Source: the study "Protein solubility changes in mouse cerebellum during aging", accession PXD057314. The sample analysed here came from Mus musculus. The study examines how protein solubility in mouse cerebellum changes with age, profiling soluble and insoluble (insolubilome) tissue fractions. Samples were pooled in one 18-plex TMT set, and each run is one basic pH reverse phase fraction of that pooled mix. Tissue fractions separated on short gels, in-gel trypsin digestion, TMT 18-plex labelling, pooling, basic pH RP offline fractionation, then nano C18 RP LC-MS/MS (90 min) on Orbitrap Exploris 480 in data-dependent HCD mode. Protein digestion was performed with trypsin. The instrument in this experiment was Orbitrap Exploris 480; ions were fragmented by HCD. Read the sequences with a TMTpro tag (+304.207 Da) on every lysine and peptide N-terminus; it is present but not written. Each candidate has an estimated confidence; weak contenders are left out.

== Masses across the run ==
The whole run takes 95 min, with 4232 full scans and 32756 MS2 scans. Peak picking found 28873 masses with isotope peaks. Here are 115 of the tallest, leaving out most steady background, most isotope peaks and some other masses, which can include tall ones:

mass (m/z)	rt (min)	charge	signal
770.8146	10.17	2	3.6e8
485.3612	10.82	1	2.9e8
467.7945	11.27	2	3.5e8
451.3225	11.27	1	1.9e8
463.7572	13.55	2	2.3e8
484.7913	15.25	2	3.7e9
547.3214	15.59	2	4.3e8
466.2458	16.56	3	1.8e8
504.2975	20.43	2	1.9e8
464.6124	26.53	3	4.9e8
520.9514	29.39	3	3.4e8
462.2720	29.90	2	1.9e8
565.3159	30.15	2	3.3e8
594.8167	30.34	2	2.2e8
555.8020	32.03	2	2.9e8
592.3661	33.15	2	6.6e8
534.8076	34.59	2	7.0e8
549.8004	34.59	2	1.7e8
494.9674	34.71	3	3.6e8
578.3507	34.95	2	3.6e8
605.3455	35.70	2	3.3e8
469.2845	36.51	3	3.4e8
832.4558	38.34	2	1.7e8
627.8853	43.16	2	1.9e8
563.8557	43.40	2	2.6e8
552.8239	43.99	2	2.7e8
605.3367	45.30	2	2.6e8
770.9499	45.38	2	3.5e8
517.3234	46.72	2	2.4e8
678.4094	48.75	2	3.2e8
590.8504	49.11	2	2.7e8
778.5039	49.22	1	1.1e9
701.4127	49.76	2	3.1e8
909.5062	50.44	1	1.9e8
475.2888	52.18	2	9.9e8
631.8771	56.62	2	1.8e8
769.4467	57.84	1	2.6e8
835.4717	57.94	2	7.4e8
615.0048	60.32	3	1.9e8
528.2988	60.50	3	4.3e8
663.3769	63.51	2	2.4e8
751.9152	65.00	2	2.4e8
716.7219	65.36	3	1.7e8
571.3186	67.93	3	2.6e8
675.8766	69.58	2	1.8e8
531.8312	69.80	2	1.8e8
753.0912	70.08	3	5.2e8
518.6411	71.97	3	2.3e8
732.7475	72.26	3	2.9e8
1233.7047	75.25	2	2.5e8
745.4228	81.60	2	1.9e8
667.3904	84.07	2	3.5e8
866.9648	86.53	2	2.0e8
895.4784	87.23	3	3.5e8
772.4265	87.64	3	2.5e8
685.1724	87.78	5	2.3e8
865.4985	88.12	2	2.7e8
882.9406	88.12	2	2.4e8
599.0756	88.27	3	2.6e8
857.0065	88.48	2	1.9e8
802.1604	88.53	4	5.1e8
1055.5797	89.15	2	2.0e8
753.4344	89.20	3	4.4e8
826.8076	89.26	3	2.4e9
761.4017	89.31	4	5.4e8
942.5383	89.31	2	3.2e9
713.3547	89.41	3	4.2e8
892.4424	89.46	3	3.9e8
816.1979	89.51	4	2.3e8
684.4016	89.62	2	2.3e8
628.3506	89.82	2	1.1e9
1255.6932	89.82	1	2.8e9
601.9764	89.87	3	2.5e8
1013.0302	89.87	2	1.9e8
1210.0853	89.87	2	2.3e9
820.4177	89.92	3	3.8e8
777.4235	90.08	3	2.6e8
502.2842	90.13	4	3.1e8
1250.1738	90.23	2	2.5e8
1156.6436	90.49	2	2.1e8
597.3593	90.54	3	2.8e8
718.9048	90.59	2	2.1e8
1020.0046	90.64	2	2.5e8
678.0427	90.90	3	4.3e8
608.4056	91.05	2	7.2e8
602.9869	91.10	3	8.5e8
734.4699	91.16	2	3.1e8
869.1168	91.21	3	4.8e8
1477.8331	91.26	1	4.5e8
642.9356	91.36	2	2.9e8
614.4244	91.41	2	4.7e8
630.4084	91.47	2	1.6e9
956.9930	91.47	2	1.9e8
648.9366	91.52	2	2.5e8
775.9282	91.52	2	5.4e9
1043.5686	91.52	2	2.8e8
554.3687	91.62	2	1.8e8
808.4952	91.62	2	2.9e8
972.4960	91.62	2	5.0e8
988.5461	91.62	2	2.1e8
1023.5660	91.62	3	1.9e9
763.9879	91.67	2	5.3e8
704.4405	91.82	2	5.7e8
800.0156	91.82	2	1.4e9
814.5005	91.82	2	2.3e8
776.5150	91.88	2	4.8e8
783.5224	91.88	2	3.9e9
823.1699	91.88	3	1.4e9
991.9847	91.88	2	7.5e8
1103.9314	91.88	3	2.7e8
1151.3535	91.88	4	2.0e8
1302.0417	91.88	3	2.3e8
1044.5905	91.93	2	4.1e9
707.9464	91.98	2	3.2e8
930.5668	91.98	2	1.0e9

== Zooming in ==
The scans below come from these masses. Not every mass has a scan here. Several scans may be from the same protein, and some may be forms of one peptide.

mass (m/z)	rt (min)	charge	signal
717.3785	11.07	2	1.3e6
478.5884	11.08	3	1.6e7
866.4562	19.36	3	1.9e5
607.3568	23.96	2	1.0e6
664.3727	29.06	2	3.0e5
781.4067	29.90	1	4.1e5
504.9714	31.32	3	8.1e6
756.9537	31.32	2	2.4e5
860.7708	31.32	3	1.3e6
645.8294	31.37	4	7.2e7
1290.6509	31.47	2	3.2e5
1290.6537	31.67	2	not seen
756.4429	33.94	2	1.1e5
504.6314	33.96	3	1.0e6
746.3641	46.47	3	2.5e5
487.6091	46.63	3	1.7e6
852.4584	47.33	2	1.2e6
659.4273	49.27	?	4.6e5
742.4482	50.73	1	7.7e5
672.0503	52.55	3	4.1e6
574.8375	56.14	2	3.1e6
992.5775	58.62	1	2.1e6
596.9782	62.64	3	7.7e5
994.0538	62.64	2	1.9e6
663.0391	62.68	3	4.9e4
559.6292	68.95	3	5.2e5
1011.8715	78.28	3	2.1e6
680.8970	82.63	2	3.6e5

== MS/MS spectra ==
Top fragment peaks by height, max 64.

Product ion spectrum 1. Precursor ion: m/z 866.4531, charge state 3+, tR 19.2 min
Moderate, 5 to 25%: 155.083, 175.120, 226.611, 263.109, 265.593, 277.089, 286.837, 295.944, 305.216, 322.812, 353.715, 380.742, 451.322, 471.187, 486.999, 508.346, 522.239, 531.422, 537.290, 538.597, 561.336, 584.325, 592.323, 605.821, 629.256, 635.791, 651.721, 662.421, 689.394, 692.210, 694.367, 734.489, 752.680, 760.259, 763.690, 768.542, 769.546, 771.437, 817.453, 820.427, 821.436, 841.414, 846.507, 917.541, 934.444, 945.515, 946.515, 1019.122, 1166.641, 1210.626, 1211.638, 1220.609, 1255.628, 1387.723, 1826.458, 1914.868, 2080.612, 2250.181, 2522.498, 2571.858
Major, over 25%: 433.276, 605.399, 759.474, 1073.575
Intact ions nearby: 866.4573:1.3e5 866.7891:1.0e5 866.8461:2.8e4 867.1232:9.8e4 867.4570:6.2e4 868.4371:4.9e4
Top hit: QQQQQQHPGGSGDASPGPGK 0.99
Protein: Ubiquitin-conjugating enzyme E2Q-like protein 1 (Ube2ql1, E9QMD2)
Peak annotations:
* 451.322 = y1
* 508.346 = y2
* 605.399 = y3
* 662.421 = y4
* 759.474 = y5
* 846.507 = y6
* 917.541 = y7
* 1387.723 = y13
* 694.367 = y13^2+
* 433.276 = b1
* 561.336 = b2
* 689.394 = b3
* 817.453 = b4
* 945.515 = b5
* 1073.575 = b6
* 1210.626 = b7
* 605.821 = b7^2+
* 155.083 = internal PG
* 471.187 = internal PGGSGD
* 305.216 = tag ion
* 1211.638 = b7 isotope

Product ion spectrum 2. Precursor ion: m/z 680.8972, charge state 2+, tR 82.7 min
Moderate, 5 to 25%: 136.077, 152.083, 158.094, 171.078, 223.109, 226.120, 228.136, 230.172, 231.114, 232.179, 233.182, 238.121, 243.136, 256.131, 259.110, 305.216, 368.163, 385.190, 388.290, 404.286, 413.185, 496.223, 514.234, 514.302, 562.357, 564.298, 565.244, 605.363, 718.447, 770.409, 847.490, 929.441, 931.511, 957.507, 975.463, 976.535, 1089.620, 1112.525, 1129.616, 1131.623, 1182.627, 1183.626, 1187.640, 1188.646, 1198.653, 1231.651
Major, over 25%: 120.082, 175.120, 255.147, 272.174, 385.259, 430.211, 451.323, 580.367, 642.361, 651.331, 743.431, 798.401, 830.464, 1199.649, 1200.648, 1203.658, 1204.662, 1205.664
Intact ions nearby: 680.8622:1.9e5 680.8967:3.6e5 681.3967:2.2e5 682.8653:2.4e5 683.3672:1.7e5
Top hit: VSNLEELPR 0.99
Protein: Ferroptosis suppressor protein 1 (Aifm2, Q8BUE4)
Peak annotations:
* 175.120 = y1
* 272.174 = y2
* 385.259 = y3
* 514.302 = y4
* 957.507 = y8
* 404.286 = b1
* 605.363 = b3
* 718.447 = b4
* 847.490 = b5
* 976.535 = b6
* 1089.620 = b7
* 158.094 = y1-NH3
* 255.147 = y2-NH3
* 830.464 = b5-NH3
* 305.216 = tag ion

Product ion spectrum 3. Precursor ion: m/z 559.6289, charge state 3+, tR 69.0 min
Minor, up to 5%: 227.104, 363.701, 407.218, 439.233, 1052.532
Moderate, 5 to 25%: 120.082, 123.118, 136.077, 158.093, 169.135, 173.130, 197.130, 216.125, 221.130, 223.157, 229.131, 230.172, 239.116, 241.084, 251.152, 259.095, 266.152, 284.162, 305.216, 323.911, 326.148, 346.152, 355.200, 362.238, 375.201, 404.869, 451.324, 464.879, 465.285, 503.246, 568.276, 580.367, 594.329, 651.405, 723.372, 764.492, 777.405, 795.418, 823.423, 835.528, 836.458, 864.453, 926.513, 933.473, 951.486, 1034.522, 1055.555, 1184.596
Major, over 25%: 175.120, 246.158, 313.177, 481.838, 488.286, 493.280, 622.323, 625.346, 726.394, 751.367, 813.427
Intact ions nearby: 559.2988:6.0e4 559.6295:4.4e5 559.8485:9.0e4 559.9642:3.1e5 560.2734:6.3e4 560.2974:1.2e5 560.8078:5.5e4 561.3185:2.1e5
Top hit: GMEELSTHLEAR 0.99
Protein: Nesprin-2 (Syne2, Q6ZWQ0)
Peak annotations:
* 175.120 = y1
* 246.158 = y2
* 375.201 = y3
* 488.286 = y4
* 625.346 = y5
* 313.177 = y5^2+
* 726.394 = y6
* 363.701 = y6^2+
* 813.427 = y7
* 407.218 = y7^2+
* 926.513 = y8
* 1055.555 = y9
* 1184.596 = y10
* 362.238 = b1
* 493.280 = b2
* 622.323 = b3
* 751.367 = b4
* 864.453 = b5
* 951.486 = b6
* 1052.532 = b7
* 158.093 = y1-NH3
* 229.131 = y2-NH3
* 795.418 = y7-H2O
* 933.473 = b6-H2O
* 1034.522 = b7-H2O
* 465.285 = a2
* 594.329 = a3
* 723.372 = a4
* 836.458 = a5
* 223.157 = internal HL-CO
* 239.116 = internal TH
* 241.084 = internal EE-H2O
* 251.152 = internal HL
* 259.095 = internal EE
* 326.148 = internal STH
* 439.233 = internal LSTH
* 305.216 = tag ion

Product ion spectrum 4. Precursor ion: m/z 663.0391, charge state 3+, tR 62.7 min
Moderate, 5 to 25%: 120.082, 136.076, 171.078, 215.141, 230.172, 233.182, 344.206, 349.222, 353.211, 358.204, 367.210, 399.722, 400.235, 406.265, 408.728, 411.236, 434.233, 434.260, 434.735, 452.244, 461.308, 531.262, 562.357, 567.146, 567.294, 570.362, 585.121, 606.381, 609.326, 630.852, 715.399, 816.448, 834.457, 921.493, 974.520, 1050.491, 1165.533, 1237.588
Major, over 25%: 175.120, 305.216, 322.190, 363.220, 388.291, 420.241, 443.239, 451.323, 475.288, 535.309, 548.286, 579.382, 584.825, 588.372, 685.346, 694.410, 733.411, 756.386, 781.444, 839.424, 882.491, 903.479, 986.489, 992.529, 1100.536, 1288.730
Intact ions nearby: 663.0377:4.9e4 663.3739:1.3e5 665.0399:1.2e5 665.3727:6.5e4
Top hit: ETPTTSAITSDQK 0.99
Protein: Protein FAM234B (Fam234b, Q8BYI8)
Peak annotations:
* 451.323 = y1
* 579.382 = y2
* 694.410 = y3
* 781.444 = y4
* 882.491 = y5
* 434.260 = b1
* 535.309 = b2
* 733.411 = b4
* 834.457 = b5
* 921.493 = b6
* 992.529 = b7
* 562.357 = y2-NH3
* 715.399 = b4-H2O
* 816.448 = b5-H2O
* 903.479 = b6-H2O
* 974.520 = b7-H2O
* 406.265 = a1
* 305.216 = tag ion

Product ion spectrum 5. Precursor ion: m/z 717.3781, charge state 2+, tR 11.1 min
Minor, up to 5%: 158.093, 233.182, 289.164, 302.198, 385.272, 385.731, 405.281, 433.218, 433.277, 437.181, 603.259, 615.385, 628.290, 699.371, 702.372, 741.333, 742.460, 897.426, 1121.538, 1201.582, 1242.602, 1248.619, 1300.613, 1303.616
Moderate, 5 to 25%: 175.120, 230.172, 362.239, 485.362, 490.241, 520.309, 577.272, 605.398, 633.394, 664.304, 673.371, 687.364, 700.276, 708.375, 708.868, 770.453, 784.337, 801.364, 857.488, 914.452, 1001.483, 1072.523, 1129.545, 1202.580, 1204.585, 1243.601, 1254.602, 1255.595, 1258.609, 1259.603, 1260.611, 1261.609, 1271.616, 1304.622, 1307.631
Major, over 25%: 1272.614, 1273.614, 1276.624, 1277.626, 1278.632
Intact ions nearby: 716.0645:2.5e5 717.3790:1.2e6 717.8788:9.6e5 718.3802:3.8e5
Top hit: GASLHSSGGSGGR 0.99
Protein: Transmembrane and coiled-coil domains protein 2 (Tmcc2, Q80W04)
Peak annotations:
* 175.120 = y1
* 289.164 = y3
* 433.218 = y5
* 490.241 = y6
* 577.272 = y7
* 664.304 = y8
* 801.364 = y9
* 914.452 = y10
* 1001.483 = y11
* 1072.523 = y12
* 362.239 = b1
* 433.277 = b2
* 520.309 = b3
* 633.394 = b4
* 770.453 = b5
* 857.488 = b6
* 158.093 = y1-NH3
* 784.337 = y9-NH3
* 897.426 = y10-NH3
* 615.385 = b4-H2O
* 405.281 = a2
* 605.398 = a4
* 742.460 = a5
* 708.375 = prec-H2O^2+
* 708.868 = prec-NH3^2+

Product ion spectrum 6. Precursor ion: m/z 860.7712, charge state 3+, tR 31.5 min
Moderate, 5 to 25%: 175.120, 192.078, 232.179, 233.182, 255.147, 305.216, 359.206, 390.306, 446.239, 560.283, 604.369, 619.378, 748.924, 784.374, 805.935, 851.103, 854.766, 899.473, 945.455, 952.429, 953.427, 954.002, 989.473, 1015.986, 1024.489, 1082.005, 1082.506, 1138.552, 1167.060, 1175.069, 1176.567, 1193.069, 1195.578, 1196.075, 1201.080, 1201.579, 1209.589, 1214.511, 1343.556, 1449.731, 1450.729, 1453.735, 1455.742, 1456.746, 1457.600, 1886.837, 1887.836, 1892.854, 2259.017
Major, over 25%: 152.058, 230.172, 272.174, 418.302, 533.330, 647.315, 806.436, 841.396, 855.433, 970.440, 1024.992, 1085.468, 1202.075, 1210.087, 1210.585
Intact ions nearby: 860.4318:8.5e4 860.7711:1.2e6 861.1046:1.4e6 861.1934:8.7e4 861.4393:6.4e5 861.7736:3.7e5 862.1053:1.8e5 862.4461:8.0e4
Top hit: IDASKNEEDEGHSNSSPR 0.99
Protein: Heterogeneous nuclear ribonucleoprotein D0 (Hnrnpd, Q60668)
Peak annotations:
* 175.120 = y1
* 272.174 = y2
* 359.206 = y3
* 446.239 = y4
* 560.283 = y5
* 647.315 = y6
* 784.374 = y7
* 841.396 = y8
* 970.440 = y9
* 1085.468 = y10
* 1214.511 = y11
* 1343.556 = y12
* 1457.600 = y13
* 945.455 = y14^2+
* 1024.489 = y16^2+
* 1082.005 = y17^2+
* 418.302 = b1
* 533.330 = b2
* 604.369 = b3
* 619.378 = b6^2+
* 805.935 = b9^2+
* 255.147 = y2-NH3
* 952.429 = y9-H2O
* 1015.986 = y16-NH3^2+
* 390.306 = a1
* 854.766 = prec-H2O^3+
* 305.216 = tag ion
* 1082.506 = y17^2+ isotope

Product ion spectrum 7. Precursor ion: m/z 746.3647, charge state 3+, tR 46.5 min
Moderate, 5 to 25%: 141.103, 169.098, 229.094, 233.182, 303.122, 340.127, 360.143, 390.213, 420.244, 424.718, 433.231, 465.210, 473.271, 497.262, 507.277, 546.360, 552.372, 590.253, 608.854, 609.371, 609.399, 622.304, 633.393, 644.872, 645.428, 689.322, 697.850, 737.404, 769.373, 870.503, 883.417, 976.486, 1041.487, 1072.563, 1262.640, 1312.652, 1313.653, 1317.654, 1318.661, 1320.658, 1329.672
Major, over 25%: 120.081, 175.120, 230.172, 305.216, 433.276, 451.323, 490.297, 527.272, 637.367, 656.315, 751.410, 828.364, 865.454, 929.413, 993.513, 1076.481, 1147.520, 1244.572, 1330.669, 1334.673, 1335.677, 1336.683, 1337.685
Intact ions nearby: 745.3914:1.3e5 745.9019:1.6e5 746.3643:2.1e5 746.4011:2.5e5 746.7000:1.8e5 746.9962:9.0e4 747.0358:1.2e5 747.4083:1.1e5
Top hit: QGFNNQPAFTGDEHGSAR 0.99
Protein: Mediator of RNA polymerase II transcription subunit 12-like protein (Med12l, Q8BQM9)
Peak annotations:
* 175.120 = y1
* 390.213 = y4
* 527.272 = y5
* 656.315 = y6
* 828.364 = y8
* 929.413 = y9
* 465.210 = y9^2+
* 1076.481 = y10
* 1147.520 = y11
* 1244.572 = y12
* 433.276 = b1
* 490.297 = b2
* 637.367 = b3
* 751.410 = b4
* 865.454 = b5
* 993.513 = b6
* 473.271 = b2-NH3
* 976.486 = b6-NH3
* 1072.563 = b7-H2O
* 609.371 = a3
* 141.103 = internal PA-CO
* 169.098 = internal PA
* 229.094 = internal NN
* 120.081 = F immonium
* 305.216 = tag ion

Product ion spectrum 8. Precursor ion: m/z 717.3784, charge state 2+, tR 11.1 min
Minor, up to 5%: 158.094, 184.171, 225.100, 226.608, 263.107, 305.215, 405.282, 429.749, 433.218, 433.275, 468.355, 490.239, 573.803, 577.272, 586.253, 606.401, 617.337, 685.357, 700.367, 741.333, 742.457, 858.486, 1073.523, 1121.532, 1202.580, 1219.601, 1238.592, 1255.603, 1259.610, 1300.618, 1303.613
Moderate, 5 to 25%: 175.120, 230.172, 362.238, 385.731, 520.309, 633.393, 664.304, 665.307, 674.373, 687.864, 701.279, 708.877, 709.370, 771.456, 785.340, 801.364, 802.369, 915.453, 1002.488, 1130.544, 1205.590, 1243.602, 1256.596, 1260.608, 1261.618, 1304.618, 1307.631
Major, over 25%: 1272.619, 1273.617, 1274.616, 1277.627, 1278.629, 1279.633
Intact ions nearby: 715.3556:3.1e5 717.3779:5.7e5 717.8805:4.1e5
The same precursor as scan 5 and at about the same time. Shared peaks include that scan's b3, b4, y1, y5, y6, y7, y8 and y9.
Top hit: GASLHSSGGSGGR 0.90
Protein: Transmembrane and coiled-coil domains protein 2 (Tmcc2, Q80W04)
Peak annotations:
* 175.120 = y1
* 433.218 = y5
* 490.239 = y6
* 577.272 = y7
* 664.304 = y8
* 801.364 = y9
* 362.238 = b1
* 433.275 = b2
* 520.309 = b3
* 633.393 = b4
* 158.094 = y1-NH3
* 405.282 = a2
* 305.215 = tag ion

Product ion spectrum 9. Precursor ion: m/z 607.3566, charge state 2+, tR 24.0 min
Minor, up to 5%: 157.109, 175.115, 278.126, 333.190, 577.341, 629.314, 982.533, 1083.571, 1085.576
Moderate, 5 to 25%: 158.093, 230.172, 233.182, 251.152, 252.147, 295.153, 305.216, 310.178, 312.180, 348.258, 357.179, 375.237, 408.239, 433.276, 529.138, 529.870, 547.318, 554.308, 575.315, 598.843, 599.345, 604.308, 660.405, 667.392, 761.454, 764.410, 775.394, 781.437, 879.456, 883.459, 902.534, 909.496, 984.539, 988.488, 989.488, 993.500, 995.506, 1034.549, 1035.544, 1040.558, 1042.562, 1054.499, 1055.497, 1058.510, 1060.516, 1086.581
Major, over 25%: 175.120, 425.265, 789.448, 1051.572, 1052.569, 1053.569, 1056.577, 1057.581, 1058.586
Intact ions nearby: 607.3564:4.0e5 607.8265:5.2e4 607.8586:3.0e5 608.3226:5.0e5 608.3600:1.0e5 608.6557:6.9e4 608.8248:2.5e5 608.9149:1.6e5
Top hit: QNLEIHR 0.99
Protein: RNA binding motif protein 6 (Rbm6, S4R1W5)
Peak annotations:
* 175.120 = y1
* 312.180 = y2
* 425.265 = y3
* 554.308 = y4
* 667.392 = y5
* 781.437 = y6
* 433.276 = b1
* 547.318 = b2
* 660.405 = b3
* 789.448 = b4
* 902.534 = b5
* 157.109 = y1-H2O
* 158.093 = y1-NH3
* 295.153 = y2-NH3
* 408.239 = y3-NH3
* 764.410 = y6-NH3
* 761.454 = a4
* 598.843 = prec-NH3^2+
* 357.179 = internal NLE
* 305.216 = tag ion
* 599.345 = prec-NH3^2+ isotope

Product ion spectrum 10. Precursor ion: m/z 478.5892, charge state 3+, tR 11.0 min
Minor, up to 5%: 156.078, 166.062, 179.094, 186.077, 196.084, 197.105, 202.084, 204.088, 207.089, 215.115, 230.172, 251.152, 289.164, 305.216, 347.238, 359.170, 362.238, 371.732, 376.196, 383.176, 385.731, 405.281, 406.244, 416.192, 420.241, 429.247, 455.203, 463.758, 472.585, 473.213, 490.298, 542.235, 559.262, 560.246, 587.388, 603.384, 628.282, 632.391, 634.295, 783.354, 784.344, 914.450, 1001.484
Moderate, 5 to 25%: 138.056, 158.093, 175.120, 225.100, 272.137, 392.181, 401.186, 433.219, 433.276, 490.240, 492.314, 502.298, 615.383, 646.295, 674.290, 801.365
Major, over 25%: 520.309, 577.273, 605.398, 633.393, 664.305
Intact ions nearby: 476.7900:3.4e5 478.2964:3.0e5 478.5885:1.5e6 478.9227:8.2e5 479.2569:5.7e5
Same neutral mass as scan 8, in a different charge state and at about the same time. Recurring here: that scan's b3, b4, y1, y5, y6, y7, y8 and y9.
Top hit: GASLHSSGGSGGR 0.99
Protein: Transmembrane and coiled-coil domains protein 2 (Tmcc2, Q80W04)
Peak annotations:
* 175.120 = y1
* 289.164 = y3
* 376.196 = y4
* 433.219 = y5
* 490.240 = y6
* 577.273 = y7
* 664.305 = y8
* 801.365 = y9
* 401.186 = y9^2+
* 914.450 = y10
* 1001.484 = y11
* 362.238 = b1
* 433.276 = b2
* 520.309 = b3
* 633.393 = b4
* 385.731 = b5^2+
* 429.247 = b6^2+
* 158.093 = y1-NH3
* 215.115 = y2-NH3
* 272.137 = y3-NH3
* 359.170 = y4-NH3
* 416.192 = y5-NH3
* 473.213 = y6-NH3
* 559.262 = y7-H2O
* 560.246 = y7-NH3
* 646.295 = y8-H2O
* 783.354 = y9-H2O
* 784.344 = y9-NH3
* 392.181 = y9-H2O^2+
* 502.298 = b3-H2O
* 615.383 = b4-H2O
* 420.241 = b6-H2O^2+
* 463.758 = b7-H2O^2+
* 405.281 = a2
* 492.314 = a3
* 605.398 = a4
* 472.585 = prec-H2O^3+
* 197.105 = internal HS-CO
* 202.084 = internal SGG
* 207.089 = internal HS-H2O
* 225.100 = internal HS
* 251.152 = internal LH
* 305.216 = tag ion

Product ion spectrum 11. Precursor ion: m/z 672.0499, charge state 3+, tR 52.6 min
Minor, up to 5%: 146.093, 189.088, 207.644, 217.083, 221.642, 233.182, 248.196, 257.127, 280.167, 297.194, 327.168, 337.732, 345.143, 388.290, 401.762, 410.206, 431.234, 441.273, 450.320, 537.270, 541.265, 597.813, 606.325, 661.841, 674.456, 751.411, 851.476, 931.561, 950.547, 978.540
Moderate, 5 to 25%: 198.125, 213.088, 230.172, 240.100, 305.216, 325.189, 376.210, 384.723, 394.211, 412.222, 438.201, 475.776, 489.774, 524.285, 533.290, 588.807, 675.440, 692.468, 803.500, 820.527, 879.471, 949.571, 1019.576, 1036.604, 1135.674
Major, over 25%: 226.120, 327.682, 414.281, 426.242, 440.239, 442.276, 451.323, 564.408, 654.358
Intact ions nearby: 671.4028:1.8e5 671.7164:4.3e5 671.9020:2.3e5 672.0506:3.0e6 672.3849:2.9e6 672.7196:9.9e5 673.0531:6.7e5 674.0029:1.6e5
Top hit: HPDPQVSEQQLK 0.99
Protein: Pro-interleukin-16 (Il16, O54824)
Peak annotations:
* 451.323 = y1
* 564.408 = y2
* 692.468 = y3
* 820.527 = y4
* 949.571 = y5
* 1036.604 = y6
* 1135.674 = y7
* 442.276 = b1
* 221.642 = b1^2+
* 654.358 = b3
* 327.682 = b3^2+
* 751.411 = b4
* 376.210 = b4^2+
* 879.471 = b5
* 440.239 = b5^2+
* 978.540 = b6
* 489.774 = b6^2+
* 533.290 = b7^2+
* 597.813 = b8^2+
* 661.841 = b9^2+
* 674.456 = y3-H2O
* 675.440 = y3-NH3
* 803.500 = y4-NH3
* 931.561 = y5-H2O
* 1019.576 = y6-NH3
* 431.234 = b5-H2O^2+
* 524.285 = b7-H2O^2+
* 588.807 = b8-H2O^2+
* 414.281 = a1
* 851.476 = a5
* 950.547 = a6
* 189.088 = internal SE-CO
* 198.125 = internal PQ-CO
* 213.088 = internal PD
* 217.083 = internal SE
* 226.120 = internal PQ
* 257.127 = internal QQ
* 325.189 = internal PQV
* 345.143 = internal SEQ
* 412.222 = internal PQVS
* 438.201 = internal PDPQ
* 537.270 = internal PDPQV
* 541.265 = internal PQVSE
* 305.216 = tag ion

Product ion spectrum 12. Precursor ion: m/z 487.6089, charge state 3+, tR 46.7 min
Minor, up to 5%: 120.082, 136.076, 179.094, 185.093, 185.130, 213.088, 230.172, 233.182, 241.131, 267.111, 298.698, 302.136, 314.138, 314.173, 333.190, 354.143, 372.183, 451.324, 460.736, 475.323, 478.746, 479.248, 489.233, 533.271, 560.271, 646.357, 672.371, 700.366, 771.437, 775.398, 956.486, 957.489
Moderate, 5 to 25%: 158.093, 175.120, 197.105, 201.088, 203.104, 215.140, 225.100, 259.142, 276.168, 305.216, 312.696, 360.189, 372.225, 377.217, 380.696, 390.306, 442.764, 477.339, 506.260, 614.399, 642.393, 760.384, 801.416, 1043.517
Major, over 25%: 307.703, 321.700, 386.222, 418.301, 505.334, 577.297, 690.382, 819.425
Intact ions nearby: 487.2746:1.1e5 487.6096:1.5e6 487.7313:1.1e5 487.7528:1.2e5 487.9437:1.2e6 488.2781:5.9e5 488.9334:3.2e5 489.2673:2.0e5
Top hit: LSHELAETTR 0.99
Protein: Protein bicaudal D homolog 2 (Bicd2, Q921C5)
Peak annotations:
* 175.120 = y1
* 276.168 = y2
* 377.217 = y3
* 506.260 = y4
* 577.297 = y5
* 690.382 = y6
* 819.425 = y7
* 956.486 = y8
* 478.746 = y8^2+
* 1043.517 = y9
* 418.301 = b1
* 505.334 = b2
* 642.393 = b3
* 321.700 = b3^2+
* 771.437 = b4
* 386.222 = b4^2+
* 442.764 = b5^2+
* 158.093 = y1-NH3
* 259.142 = y2-NH3
* 360.189 = y3-NH3
* 489.233 = y4-NH3
* 560.271 = y5-NH3
* 672.371 = y6-H2O
* 801.416 = y7-H2O
* 312.696 = b3-H2O^2+
* 390.306 = a1
* 477.339 = a2
* 614.399 = a3
* 185.093 = internal TT-H2O
* 185.130 = internal LA
* 197.105 = internal SH-CO
* 201.088 = internal AE
* 203.104 = internal TT
* 225.100 = internal SH
* 267.111 = internal HE
* 302.136 = internal AET
* 314.173 = internal ELA
* 354.143 = internal SHE
* 305.216 = tag ion
* 479.248 = y8^2+ isotope
* 957.489 = y8 isotope

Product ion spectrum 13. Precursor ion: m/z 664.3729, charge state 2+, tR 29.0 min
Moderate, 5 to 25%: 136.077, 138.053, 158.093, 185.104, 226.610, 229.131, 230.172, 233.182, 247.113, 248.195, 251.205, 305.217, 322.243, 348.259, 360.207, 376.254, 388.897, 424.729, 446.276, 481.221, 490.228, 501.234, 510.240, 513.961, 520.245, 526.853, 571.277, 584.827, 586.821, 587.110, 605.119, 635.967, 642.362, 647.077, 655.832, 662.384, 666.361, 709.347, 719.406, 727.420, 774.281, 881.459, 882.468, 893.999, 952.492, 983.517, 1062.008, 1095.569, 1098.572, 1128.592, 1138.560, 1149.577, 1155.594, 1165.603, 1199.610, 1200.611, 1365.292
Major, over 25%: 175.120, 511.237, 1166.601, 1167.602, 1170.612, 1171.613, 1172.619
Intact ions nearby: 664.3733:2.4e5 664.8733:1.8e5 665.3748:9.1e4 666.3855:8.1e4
Top hit: AASQGYTVAR 0.99
Protein: Protein sel-1 homolog 1 (Sel1l, Q9Z2G6)
Peak annotations:
* 175.120 = y1
* 446.276 = y4
* 666.361 = y6
* 881.459 = y8
* 952.492 = y9
* 376.254 = b1
* 662.384 = b4
* 719.406 = b5
* 882.468 = b6
* 983.517 = b7
* 158.093 = y1-NH3
* 229.131 = y2-NH3
* 348.259 = a1
* 136.077 = Y immonium
* 305.217 = tag ion

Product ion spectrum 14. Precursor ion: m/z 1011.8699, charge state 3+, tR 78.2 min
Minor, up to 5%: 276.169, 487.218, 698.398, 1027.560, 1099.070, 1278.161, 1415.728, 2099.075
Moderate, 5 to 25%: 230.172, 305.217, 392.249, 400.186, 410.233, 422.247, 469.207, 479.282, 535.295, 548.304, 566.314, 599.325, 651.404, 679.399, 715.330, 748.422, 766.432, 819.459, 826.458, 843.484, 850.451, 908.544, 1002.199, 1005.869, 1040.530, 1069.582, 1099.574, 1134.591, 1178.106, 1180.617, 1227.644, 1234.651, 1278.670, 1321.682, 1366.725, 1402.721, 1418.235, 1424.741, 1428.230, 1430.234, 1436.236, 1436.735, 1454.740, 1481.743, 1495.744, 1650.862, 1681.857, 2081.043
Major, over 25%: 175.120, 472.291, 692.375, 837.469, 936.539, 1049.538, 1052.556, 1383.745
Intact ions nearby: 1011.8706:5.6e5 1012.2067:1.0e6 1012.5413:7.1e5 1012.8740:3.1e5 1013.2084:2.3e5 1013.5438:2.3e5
Top hit: SSSISAVPSSQSLDSVQPEQSRPVTR 0.99
Protein: Microtubule-associated tumor suppressor candidate 2 homolog (Mtus2, Q3UHD3)
Peak annotations:
* 175.120 = y1
* 276.169 = y2
* 472.291 = y4
* 843.484 = y7
* 422.247 = y7^2+
* 1069.582 = y9
* 535.295 = y9^2+
* 599.325 = y10^2+
* 1383.745 = y12
* 692.375 = y12^2+
* 1049.538 = y19^2+
* 1099.070 = y20^2+
* 1134.591 = y21^2+
* 1178.106 = y22^2+
* 1234.651 = y23^2+
* 1278.161 = y24^2+
* 1321.682 = y25^2+
* 392.249 = b1
* 479.282 = b2
* 566.314 = b3
* 679.399 = b4
* 766.432 = b5
* 837.469 = b6
* 936.539 = b7
* 1650.862 = b14
* 1430.234 = b25^2+
* 698.398 = y6-NH3
* 826.458 = y7-NH3
* 1052.556 = y9-NH3
* 1180.617 = y10-NH3
* 1366.725 = y12-NH3
* 1481.743 = y13-NH3
* 1681.857 = y15-NH3
* 2081.043 = y19-NH3
* 1040.530 = y19-H2O^2+
* 548.304 = b3-H2O
* 748.422 = b5-H2O
* 819.459 = b6-H2O
* 651.404 = a4
* 908.544 = a7
* 1005.869 = prec-H2O^3+
* 400.186 = internal PSSQ
* 487.218 = internal PSSQS
* 305.217 = tag ion
* 1099.574 = y20^2+ isotope
* 1278.670 = y24^2+ isotope

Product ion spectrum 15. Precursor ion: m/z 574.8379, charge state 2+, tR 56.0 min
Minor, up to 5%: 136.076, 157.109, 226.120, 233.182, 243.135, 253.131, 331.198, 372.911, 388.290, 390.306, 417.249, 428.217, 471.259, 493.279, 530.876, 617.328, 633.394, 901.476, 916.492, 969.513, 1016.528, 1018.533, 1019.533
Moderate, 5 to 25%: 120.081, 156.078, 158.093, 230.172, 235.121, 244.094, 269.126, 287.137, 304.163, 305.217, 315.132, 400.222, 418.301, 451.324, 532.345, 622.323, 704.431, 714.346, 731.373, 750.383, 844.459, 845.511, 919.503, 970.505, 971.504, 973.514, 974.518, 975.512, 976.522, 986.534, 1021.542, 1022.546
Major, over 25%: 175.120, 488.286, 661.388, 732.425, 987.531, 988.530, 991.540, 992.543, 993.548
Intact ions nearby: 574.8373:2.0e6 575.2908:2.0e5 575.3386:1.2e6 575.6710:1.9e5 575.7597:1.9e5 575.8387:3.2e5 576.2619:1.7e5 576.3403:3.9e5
Top hit: LNEALER 0.99
Protein: N-acyl-phosphatidylethanolamine-hydrolyzing phospholipase D (Napepld, Q8BH82)
Peak annotations:
* 175.120 = y1
* 304.163 = y2
* 417.249 = y3
* 488.286 = y4
* 617.328 = y5
* 731.373 = y6
* 418.301 = b1
* 532.345 = b2
* 661.388 = b3
* 732.425 = b4
* 845.511 = b5
* 157.109 = y1-H2O
* 158.093 = y1-NH3
* 287.137 = y2-NH3
* 400.222 = y3-NH3
* 471.259 = y4-NH3
* 714.346 = y6-NH3
* 390.306 = a1
* 633.394 = a3
* 704.431 = a4
* 315.132 = internal NEA
* 428.217 = internal NEAL
* 305.217 = tag ion

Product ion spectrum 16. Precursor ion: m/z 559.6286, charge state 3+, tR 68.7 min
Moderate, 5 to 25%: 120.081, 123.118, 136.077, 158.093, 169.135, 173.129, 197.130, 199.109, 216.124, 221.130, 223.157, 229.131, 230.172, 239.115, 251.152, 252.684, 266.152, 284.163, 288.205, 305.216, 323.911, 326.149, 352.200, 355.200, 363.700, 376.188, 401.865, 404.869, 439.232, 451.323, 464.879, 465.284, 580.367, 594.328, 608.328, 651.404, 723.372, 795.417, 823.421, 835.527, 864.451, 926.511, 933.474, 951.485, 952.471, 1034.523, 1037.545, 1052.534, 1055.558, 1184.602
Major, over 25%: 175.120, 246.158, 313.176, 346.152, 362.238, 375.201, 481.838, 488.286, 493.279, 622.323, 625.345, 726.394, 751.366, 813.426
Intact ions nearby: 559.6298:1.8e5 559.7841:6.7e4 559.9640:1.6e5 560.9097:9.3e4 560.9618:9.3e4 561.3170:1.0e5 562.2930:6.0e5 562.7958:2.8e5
Same precursor as scan 3 and at about the same time. Recurring here: scan 3's y5, y5^2+, y6, y6^2+, y7, y8, y9 and y10.
Top hit: GMEELSTHLEAR 0.99
Protein: Nesprin-2 (Syne2, Q6ZWQ0)
Peak annotations:
* 175.120 = y1
* 246.158 = y2
* 375.201 = y3
* 488.286 = y4
* 625.345 = y5
* 313.176 = y5^2+
* 726.394 = y6
* 363.700 = y6^2+
* 813.426 = y7
* 926.511 = y8
* 1055.558 = y9
* 1184.602 = y10
* 362.238 = b1
* 493.279 = b2
* 622.323 = b3
* 751.366 = b4
* 864.451 = b5
* 951.485 = b6
* 1052.534 = b7
* 158.093 = y1-NH3
* 229.131 = y2-NH3
* 795.417 = y7-H2O
* 1037.545 = y9-H2O
* 933.474 = b6-H2O
* 1034.523 = b7-H2O
* 465.284 = a2
* 594.328 = a3
* 723.372 = a4
* 223.157 = internal HL-CO
* 239.115 = internal TH
* 251.152 = internal HL
* 326.149 = internal STH
* 352.200 = internal THL
* 439.232 = internal LSTH
* 305.216 = tag ion

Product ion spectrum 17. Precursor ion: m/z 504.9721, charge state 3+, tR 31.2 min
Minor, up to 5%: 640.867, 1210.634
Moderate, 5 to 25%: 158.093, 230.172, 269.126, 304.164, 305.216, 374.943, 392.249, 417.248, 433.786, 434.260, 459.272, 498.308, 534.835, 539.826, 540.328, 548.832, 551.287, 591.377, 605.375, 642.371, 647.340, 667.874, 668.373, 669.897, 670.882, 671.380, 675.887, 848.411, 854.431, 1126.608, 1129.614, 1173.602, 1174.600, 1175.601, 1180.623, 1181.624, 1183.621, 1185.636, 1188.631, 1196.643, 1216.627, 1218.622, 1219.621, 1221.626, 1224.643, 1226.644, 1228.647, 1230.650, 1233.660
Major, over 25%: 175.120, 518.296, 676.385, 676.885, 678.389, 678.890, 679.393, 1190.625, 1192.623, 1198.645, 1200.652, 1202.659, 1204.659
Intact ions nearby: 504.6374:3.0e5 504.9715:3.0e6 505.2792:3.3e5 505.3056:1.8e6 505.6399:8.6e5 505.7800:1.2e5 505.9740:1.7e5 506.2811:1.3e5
Top hit: EKETLER 0.99
Protein: Microtubule-associated tumor suppressor candidate 2 homolog (Mtus2, Q3UHD3) (or a close relative)
Peak annotations:
* 175.120 = y1
* 304.164 = y2
* 417.248 = y3
* 518.296 = y4
* 647.340 = y5
* 540.328 = y6^2+
* 434.260 = b1
* 433.786 = b2^2+
* 498.308 = b3^2+
* 548.832 = b4^2+
* 605.375 = b5^2+
* 669.897 = b6^2+
* 158.093 = y1-NH3
* 539.826 = b4-H2O^2+
* 305.216 = tag ion

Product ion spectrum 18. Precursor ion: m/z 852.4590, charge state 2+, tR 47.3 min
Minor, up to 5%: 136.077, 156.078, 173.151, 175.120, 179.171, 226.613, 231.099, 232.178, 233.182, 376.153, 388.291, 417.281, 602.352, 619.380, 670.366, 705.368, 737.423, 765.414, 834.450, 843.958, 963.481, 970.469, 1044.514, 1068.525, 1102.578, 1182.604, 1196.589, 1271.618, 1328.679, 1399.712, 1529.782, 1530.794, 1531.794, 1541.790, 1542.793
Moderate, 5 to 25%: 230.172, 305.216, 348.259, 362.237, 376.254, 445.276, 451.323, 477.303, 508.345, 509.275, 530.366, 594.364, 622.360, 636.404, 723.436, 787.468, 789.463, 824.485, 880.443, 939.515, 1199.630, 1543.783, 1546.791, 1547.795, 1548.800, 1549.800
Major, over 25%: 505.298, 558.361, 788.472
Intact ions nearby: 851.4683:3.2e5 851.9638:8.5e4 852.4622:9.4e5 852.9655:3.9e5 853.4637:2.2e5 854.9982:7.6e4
Top hit: AEPYDTSQGK 0.90
Protein: Serine/threonine-protein kinase tousled-like 2 (Tlk2, O55047)
Peak annotations:
* 451.323 = y1
* 508.345 = y2
* 636.404 = y3
* 723.436 = y4
* 824.485 = y5
* 939.515 = y6
* 1102.578 = y7
* 1199.630 = y8
* 1328.679 = y9
* 376.254 = b1
* 505.298 = b2
* 602.352 = b3
* 765.414 = b4
* 880.443 = b5
* 1068.525 = b7
* 1196.589 = b8
* 619.380 = y3-NH3
* 1182.604 = y8-NH3
* 963.481 = b6-H2O
* 348.259 = a1
* 477.303 = a2
* 737.423 = a4
* 843.958 = prec-NH3^2+
* 376.153 = internal PYD
* 136.077 = Y immonium
* 305.216 = tag ion

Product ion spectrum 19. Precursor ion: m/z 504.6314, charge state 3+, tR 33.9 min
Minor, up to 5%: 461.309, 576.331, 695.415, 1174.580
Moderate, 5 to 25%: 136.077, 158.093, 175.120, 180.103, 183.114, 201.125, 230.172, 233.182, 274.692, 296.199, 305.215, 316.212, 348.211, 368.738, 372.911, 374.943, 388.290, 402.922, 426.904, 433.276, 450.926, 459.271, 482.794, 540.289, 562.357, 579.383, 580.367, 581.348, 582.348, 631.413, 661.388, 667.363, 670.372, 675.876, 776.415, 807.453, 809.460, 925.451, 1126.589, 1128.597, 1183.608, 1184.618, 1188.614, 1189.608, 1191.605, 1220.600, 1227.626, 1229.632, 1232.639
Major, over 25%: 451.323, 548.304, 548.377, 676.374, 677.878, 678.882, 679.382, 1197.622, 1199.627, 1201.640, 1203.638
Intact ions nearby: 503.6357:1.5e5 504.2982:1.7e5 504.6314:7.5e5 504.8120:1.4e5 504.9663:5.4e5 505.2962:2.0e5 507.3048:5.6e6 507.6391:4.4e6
Top hit: GADLDREK 0.99
Protein: Arf-GAP with GTPase, ANK repeat and PH domain-containing protein 3 (Agap3, Q8VHH5)
Peak annotations:
* 451.323 = y1
* 580.367 = y2
* 368.738 = y3^2+
* 482.794 = y5^2+
* 433.276 = b2
* 548.304 = b3
* 661.388 = b4
* 776.415 = b5
* 562.357 = y2-H2O
* 305.215 = tag ion

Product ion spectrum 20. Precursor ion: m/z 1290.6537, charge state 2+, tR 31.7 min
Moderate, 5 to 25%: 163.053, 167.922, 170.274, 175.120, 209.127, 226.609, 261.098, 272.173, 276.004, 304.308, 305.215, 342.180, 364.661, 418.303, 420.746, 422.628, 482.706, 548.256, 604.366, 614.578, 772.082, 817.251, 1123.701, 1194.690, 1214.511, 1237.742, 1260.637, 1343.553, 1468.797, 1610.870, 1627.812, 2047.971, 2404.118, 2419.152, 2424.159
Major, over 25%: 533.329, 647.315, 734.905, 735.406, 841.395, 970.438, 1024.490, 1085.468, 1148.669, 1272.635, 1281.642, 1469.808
The same neutral mass as scan 6, at another charge and at about the same time. The peaks in common include scan 6's y2, y6, y8, y9, y10, y11, y12 and y16^2+.
Top hit: IDASKNEEDEGHSNSSPR 0.99
Protein: Heterogeneous nuclear ribonucleoprotein D0 (Hnrnpd, Q60668)
Peak annotations:
* 175.120 = y1
* 272.173 = y2
* 647.315 = y6
* 841.395 = y8
* 970.438 = y9
* 1085.468 = y10
* 1214.511 = y11
* 1343.553 = y12
* 2047.971 = y16
* 1024.490 = y16^2+
* 418.303 = b1
* 533.329 = b2
* 604.366 = b3
* 1123.701 = b5
* 1237.742 = b6
* 1610.870 = b9
* 342.180 = y3-NH3
* 1281.642 = prec-H2O^2+
* 305.215 = tag ion

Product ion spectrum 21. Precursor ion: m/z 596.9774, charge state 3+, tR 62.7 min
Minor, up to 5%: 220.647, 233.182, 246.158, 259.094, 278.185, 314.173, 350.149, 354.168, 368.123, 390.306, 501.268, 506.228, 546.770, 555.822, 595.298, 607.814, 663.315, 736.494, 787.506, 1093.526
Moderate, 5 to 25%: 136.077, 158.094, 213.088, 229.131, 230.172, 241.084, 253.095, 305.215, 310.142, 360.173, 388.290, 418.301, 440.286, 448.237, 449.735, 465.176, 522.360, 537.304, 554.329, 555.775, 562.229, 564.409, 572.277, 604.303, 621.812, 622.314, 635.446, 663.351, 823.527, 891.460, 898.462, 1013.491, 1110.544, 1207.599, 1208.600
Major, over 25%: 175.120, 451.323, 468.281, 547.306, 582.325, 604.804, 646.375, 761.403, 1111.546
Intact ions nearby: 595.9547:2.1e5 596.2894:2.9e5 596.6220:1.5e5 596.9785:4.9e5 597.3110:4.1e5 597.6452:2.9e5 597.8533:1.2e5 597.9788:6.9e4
Top hit: YNPPDHDVVAMAR 0.99
Protein: Bromodomain-containing protein 2 (Brd2, Q7JJ13)
Peak annotations:
* 175.120 = y1
* 246.158 = y2
* 448.237 = y4
* 547.306 = y5
* 646.375 = y6
* 761.403 = y7
* 898.462 = y8
* 449.735 = y8^2+
* 1013.491 = y9
* 1110.544 = y10
* 555.775 = y10^2+
* 1207.599 = y11
* 604.303 = y11^2+
* 468.281 = b1
* 582.325 = b2
* 891.460 = b5
* 572.277 = b7^2+
* 621.812 = b8^2+
* 158.094 = y1-NH3
* 229.131 = y2-NH3
* 360.173 = y3-NH3
* 1093.526 = y10-NH3
* 546.770 = y10-H2O^2+
* 595.298 = y11-H2O^2+
* 440.286 = a1
* 554.329 = a2
* 213.088 = internal PD
* 253.095 = internal DH
* 310.142 = internal PPD
* 314.173 = internal DVV
* 350.149 = internal PDH
* 368.123 = internal DHD
* 465.176 = internal PDHD
* 562.229 = internal PPDHD
* 663.315 = internal PDHDVV
* 136.077 = Y immonium
* 305.215 = tag ion
* 622.314 = b8^2+ isotope
* 1111.546 = y10 isotope

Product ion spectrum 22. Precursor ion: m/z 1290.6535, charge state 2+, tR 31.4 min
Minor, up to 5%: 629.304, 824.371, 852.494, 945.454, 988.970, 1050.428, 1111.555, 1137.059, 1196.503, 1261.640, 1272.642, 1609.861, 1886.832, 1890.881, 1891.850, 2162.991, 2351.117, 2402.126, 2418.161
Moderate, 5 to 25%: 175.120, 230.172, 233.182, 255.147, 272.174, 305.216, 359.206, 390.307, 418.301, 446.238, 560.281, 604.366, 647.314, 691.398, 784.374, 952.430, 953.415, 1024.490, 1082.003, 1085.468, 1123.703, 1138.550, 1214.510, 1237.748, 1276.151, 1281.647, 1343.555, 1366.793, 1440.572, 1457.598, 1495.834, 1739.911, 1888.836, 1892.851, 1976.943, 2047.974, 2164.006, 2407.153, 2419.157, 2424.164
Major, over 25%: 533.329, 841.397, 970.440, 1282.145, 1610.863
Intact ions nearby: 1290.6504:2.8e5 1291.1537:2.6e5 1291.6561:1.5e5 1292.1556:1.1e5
The same precursor as scan 20 and at about the same time. Recurring here: that scan's y6, y8, y9, y10, y11, y12, y16 and y16^2+.
Top hit: IDASKNEEDEGHSNSSPR 0.99
Protein: Heterogeneous nuclear ribonucleoprotein D0 (Hnrnpd, Q60668)
Peak annotations:
* 175.120 = y1
* 272.174 = y2
* 359.206 = y3
* 446.238 = y4
* 560.281 = y5
* 647.314 = y6
* 784.374 = y7
* 841.397 = y8
* 970.440 = y9
* 1085.468 = y10
* 1214.510 = y11
* 1343.555 = y12
* 1457.598 = y13
* 945.454 = y14^2+
* 1976.943 = y15
* 988.970 = y15^2+
* 2047.974 = y16
* 1024.490 = y16^2+
* 2162.991 = y17
* 1082.003 = y17^2+
* 418.301 = b1
* 533.329 = b2
* 604.366 = b3
* 691.398 = b4
* 1123.703 = b5
* 1237.748 = b6
* 1366.793 = b7
* 1495.834 = b8
* 1610.863 = b9
* 1739.911 = b10
* 1111.555 = b15^2+
* 255.147 = y2-NH3
* 629.304 = y6-H2O
* 824.371 = y8-NH3
* 952.430 = y9-H2O
* 953.415 = y9-NH3
* 1196.503 = y11-H2O
* 1440.572 = y13-NH3
* 390.307 = a1
* 1281.647 = prec-H2O^2+
* 1282.145 = prec-NH3^2+
* 305.216 = tag ion
* 2164.006 = y17 isotope

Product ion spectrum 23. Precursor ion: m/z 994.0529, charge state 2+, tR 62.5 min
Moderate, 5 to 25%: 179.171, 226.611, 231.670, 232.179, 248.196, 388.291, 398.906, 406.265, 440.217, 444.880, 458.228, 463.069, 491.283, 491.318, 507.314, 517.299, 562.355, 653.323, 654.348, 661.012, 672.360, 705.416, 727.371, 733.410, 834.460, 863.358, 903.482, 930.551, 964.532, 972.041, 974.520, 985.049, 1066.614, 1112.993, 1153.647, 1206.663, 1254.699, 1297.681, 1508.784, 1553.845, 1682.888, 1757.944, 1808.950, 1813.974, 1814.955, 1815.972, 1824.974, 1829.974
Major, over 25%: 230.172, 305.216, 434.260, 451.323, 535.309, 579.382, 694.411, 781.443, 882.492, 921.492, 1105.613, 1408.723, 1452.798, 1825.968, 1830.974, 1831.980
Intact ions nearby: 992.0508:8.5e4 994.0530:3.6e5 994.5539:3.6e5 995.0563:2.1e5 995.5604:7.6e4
The same neutral mass as scan 4, at another charge and at about the same time. Shared peaks include scan 4's b4, b5, b6, y1, y2, y3, y4 and y5.
Top hit: ETPTTSAITSDQK 0.99
Protein: Protein FAM234B (Fam234b, Q8BYI8)
Peak annotations:
* 451.323 = y1
* 579.382 = y2
* 694.411 = y3
* 781.443 = y4
* 882.492 = y5
* 1066.614 = y7
* 1153.647 = y8
* 1254.699 = y9
* 1452.798 = y11
* 1553.845 = y12
* 434.260 = b1
* 535.309 = b2
* 733.410 = b4
* 834.460 = b5
* 921.492 = b6
* 1105.613 = b8
* 1206.663 = b9
* 1408.723 = b11
* 562.355 = y2-NH3
* 517.299 = b2-H2O
* 903.482 = b6-H2O
* 974.520 = b7-H2O
* 406.265 = a1
* 507.314 = a2
* 705.416 = a4
* 985.049 = prec-H2O^2+
* 458.228 = internal PTTSA
* 305.216 = tag ion

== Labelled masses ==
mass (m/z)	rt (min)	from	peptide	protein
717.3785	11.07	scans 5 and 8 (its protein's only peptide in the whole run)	GASLHSSGGSGGR	Tmcc2 (rests on one peptide)
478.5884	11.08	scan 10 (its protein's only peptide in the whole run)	GASLHSSGGSGGR	Tmcc2 (rests on one peptide)
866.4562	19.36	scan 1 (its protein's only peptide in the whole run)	QQQQQQHPGGSGDASPGPGK	Ube2ql1 (rests on one peptide)
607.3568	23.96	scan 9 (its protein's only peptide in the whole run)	QNLEIHR	Rbm6 (rests on one peptide)
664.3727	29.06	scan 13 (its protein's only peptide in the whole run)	AASQGYTVAR	Sel1l (rests on one peptide)
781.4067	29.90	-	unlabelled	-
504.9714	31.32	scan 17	EKETLER	Mtus2 (or a close relative)
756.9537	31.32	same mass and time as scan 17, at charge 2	EKETLER	Mtus2 (or a close relative)
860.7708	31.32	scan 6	IDASKNEEDEGHSNSSPR	Hnrnpd
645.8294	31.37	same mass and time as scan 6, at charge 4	IDASKNEEDEGHSNSSPR	Hnrnpd
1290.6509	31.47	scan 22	IDASKNEEDEGHSNSSPR	Hnrnpd
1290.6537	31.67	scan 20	IDASKNEEDEGHSNSSPR	Hnrnpd
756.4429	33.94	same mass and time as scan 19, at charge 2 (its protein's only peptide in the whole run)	GADLDREK	Agap3 (rests on one peptide)
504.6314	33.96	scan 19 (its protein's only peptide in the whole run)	GADLDREK	Agap3 (rests on one peptide)
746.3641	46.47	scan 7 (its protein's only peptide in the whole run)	QGFNNQPAFTGDEHGSAR	Med12l (rests on one peptide)
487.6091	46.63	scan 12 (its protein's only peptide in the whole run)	LSHELAETTR	Bicd2 (rests on one peptide)
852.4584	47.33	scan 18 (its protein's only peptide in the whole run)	AEPYDTSQGK	Tlk2 (rests on one peptide)
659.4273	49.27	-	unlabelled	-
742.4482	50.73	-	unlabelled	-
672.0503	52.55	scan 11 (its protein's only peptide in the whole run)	HPDPQVSEQQLK	Il16 (rests on one peptide)
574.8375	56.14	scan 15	LNEALER	Napepld
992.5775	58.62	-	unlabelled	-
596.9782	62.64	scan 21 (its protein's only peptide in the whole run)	YNPPDHDVVAMAR	Brd2 (rests on one peptide)
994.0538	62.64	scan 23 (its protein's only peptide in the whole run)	ETPTTSAITSDQK	Fam234b (rests on one peptide)
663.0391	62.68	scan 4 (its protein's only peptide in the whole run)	ETPTTSAITSDQK	Fam234b (rests on one peptide)
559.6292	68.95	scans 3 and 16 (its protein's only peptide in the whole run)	GMEELSTHLEAR	Syne2 (rests on one peptide)
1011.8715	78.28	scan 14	SSSISAVPSSQSLDSVQPEQSRPVTR	Mtus2
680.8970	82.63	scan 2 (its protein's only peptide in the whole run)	VSNLEELPR	Aifm2 (rests on one peptide)

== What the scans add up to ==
- Scans 14 and 17: 2 peptides of Microtubule-associated tumor suppressor candidate 2 homolog (Mtus2, Q3UHD3). These scans cover residues 841-866 and 1058-1064 of its 1353 residues. 1 of the peptides could also come from a close relative.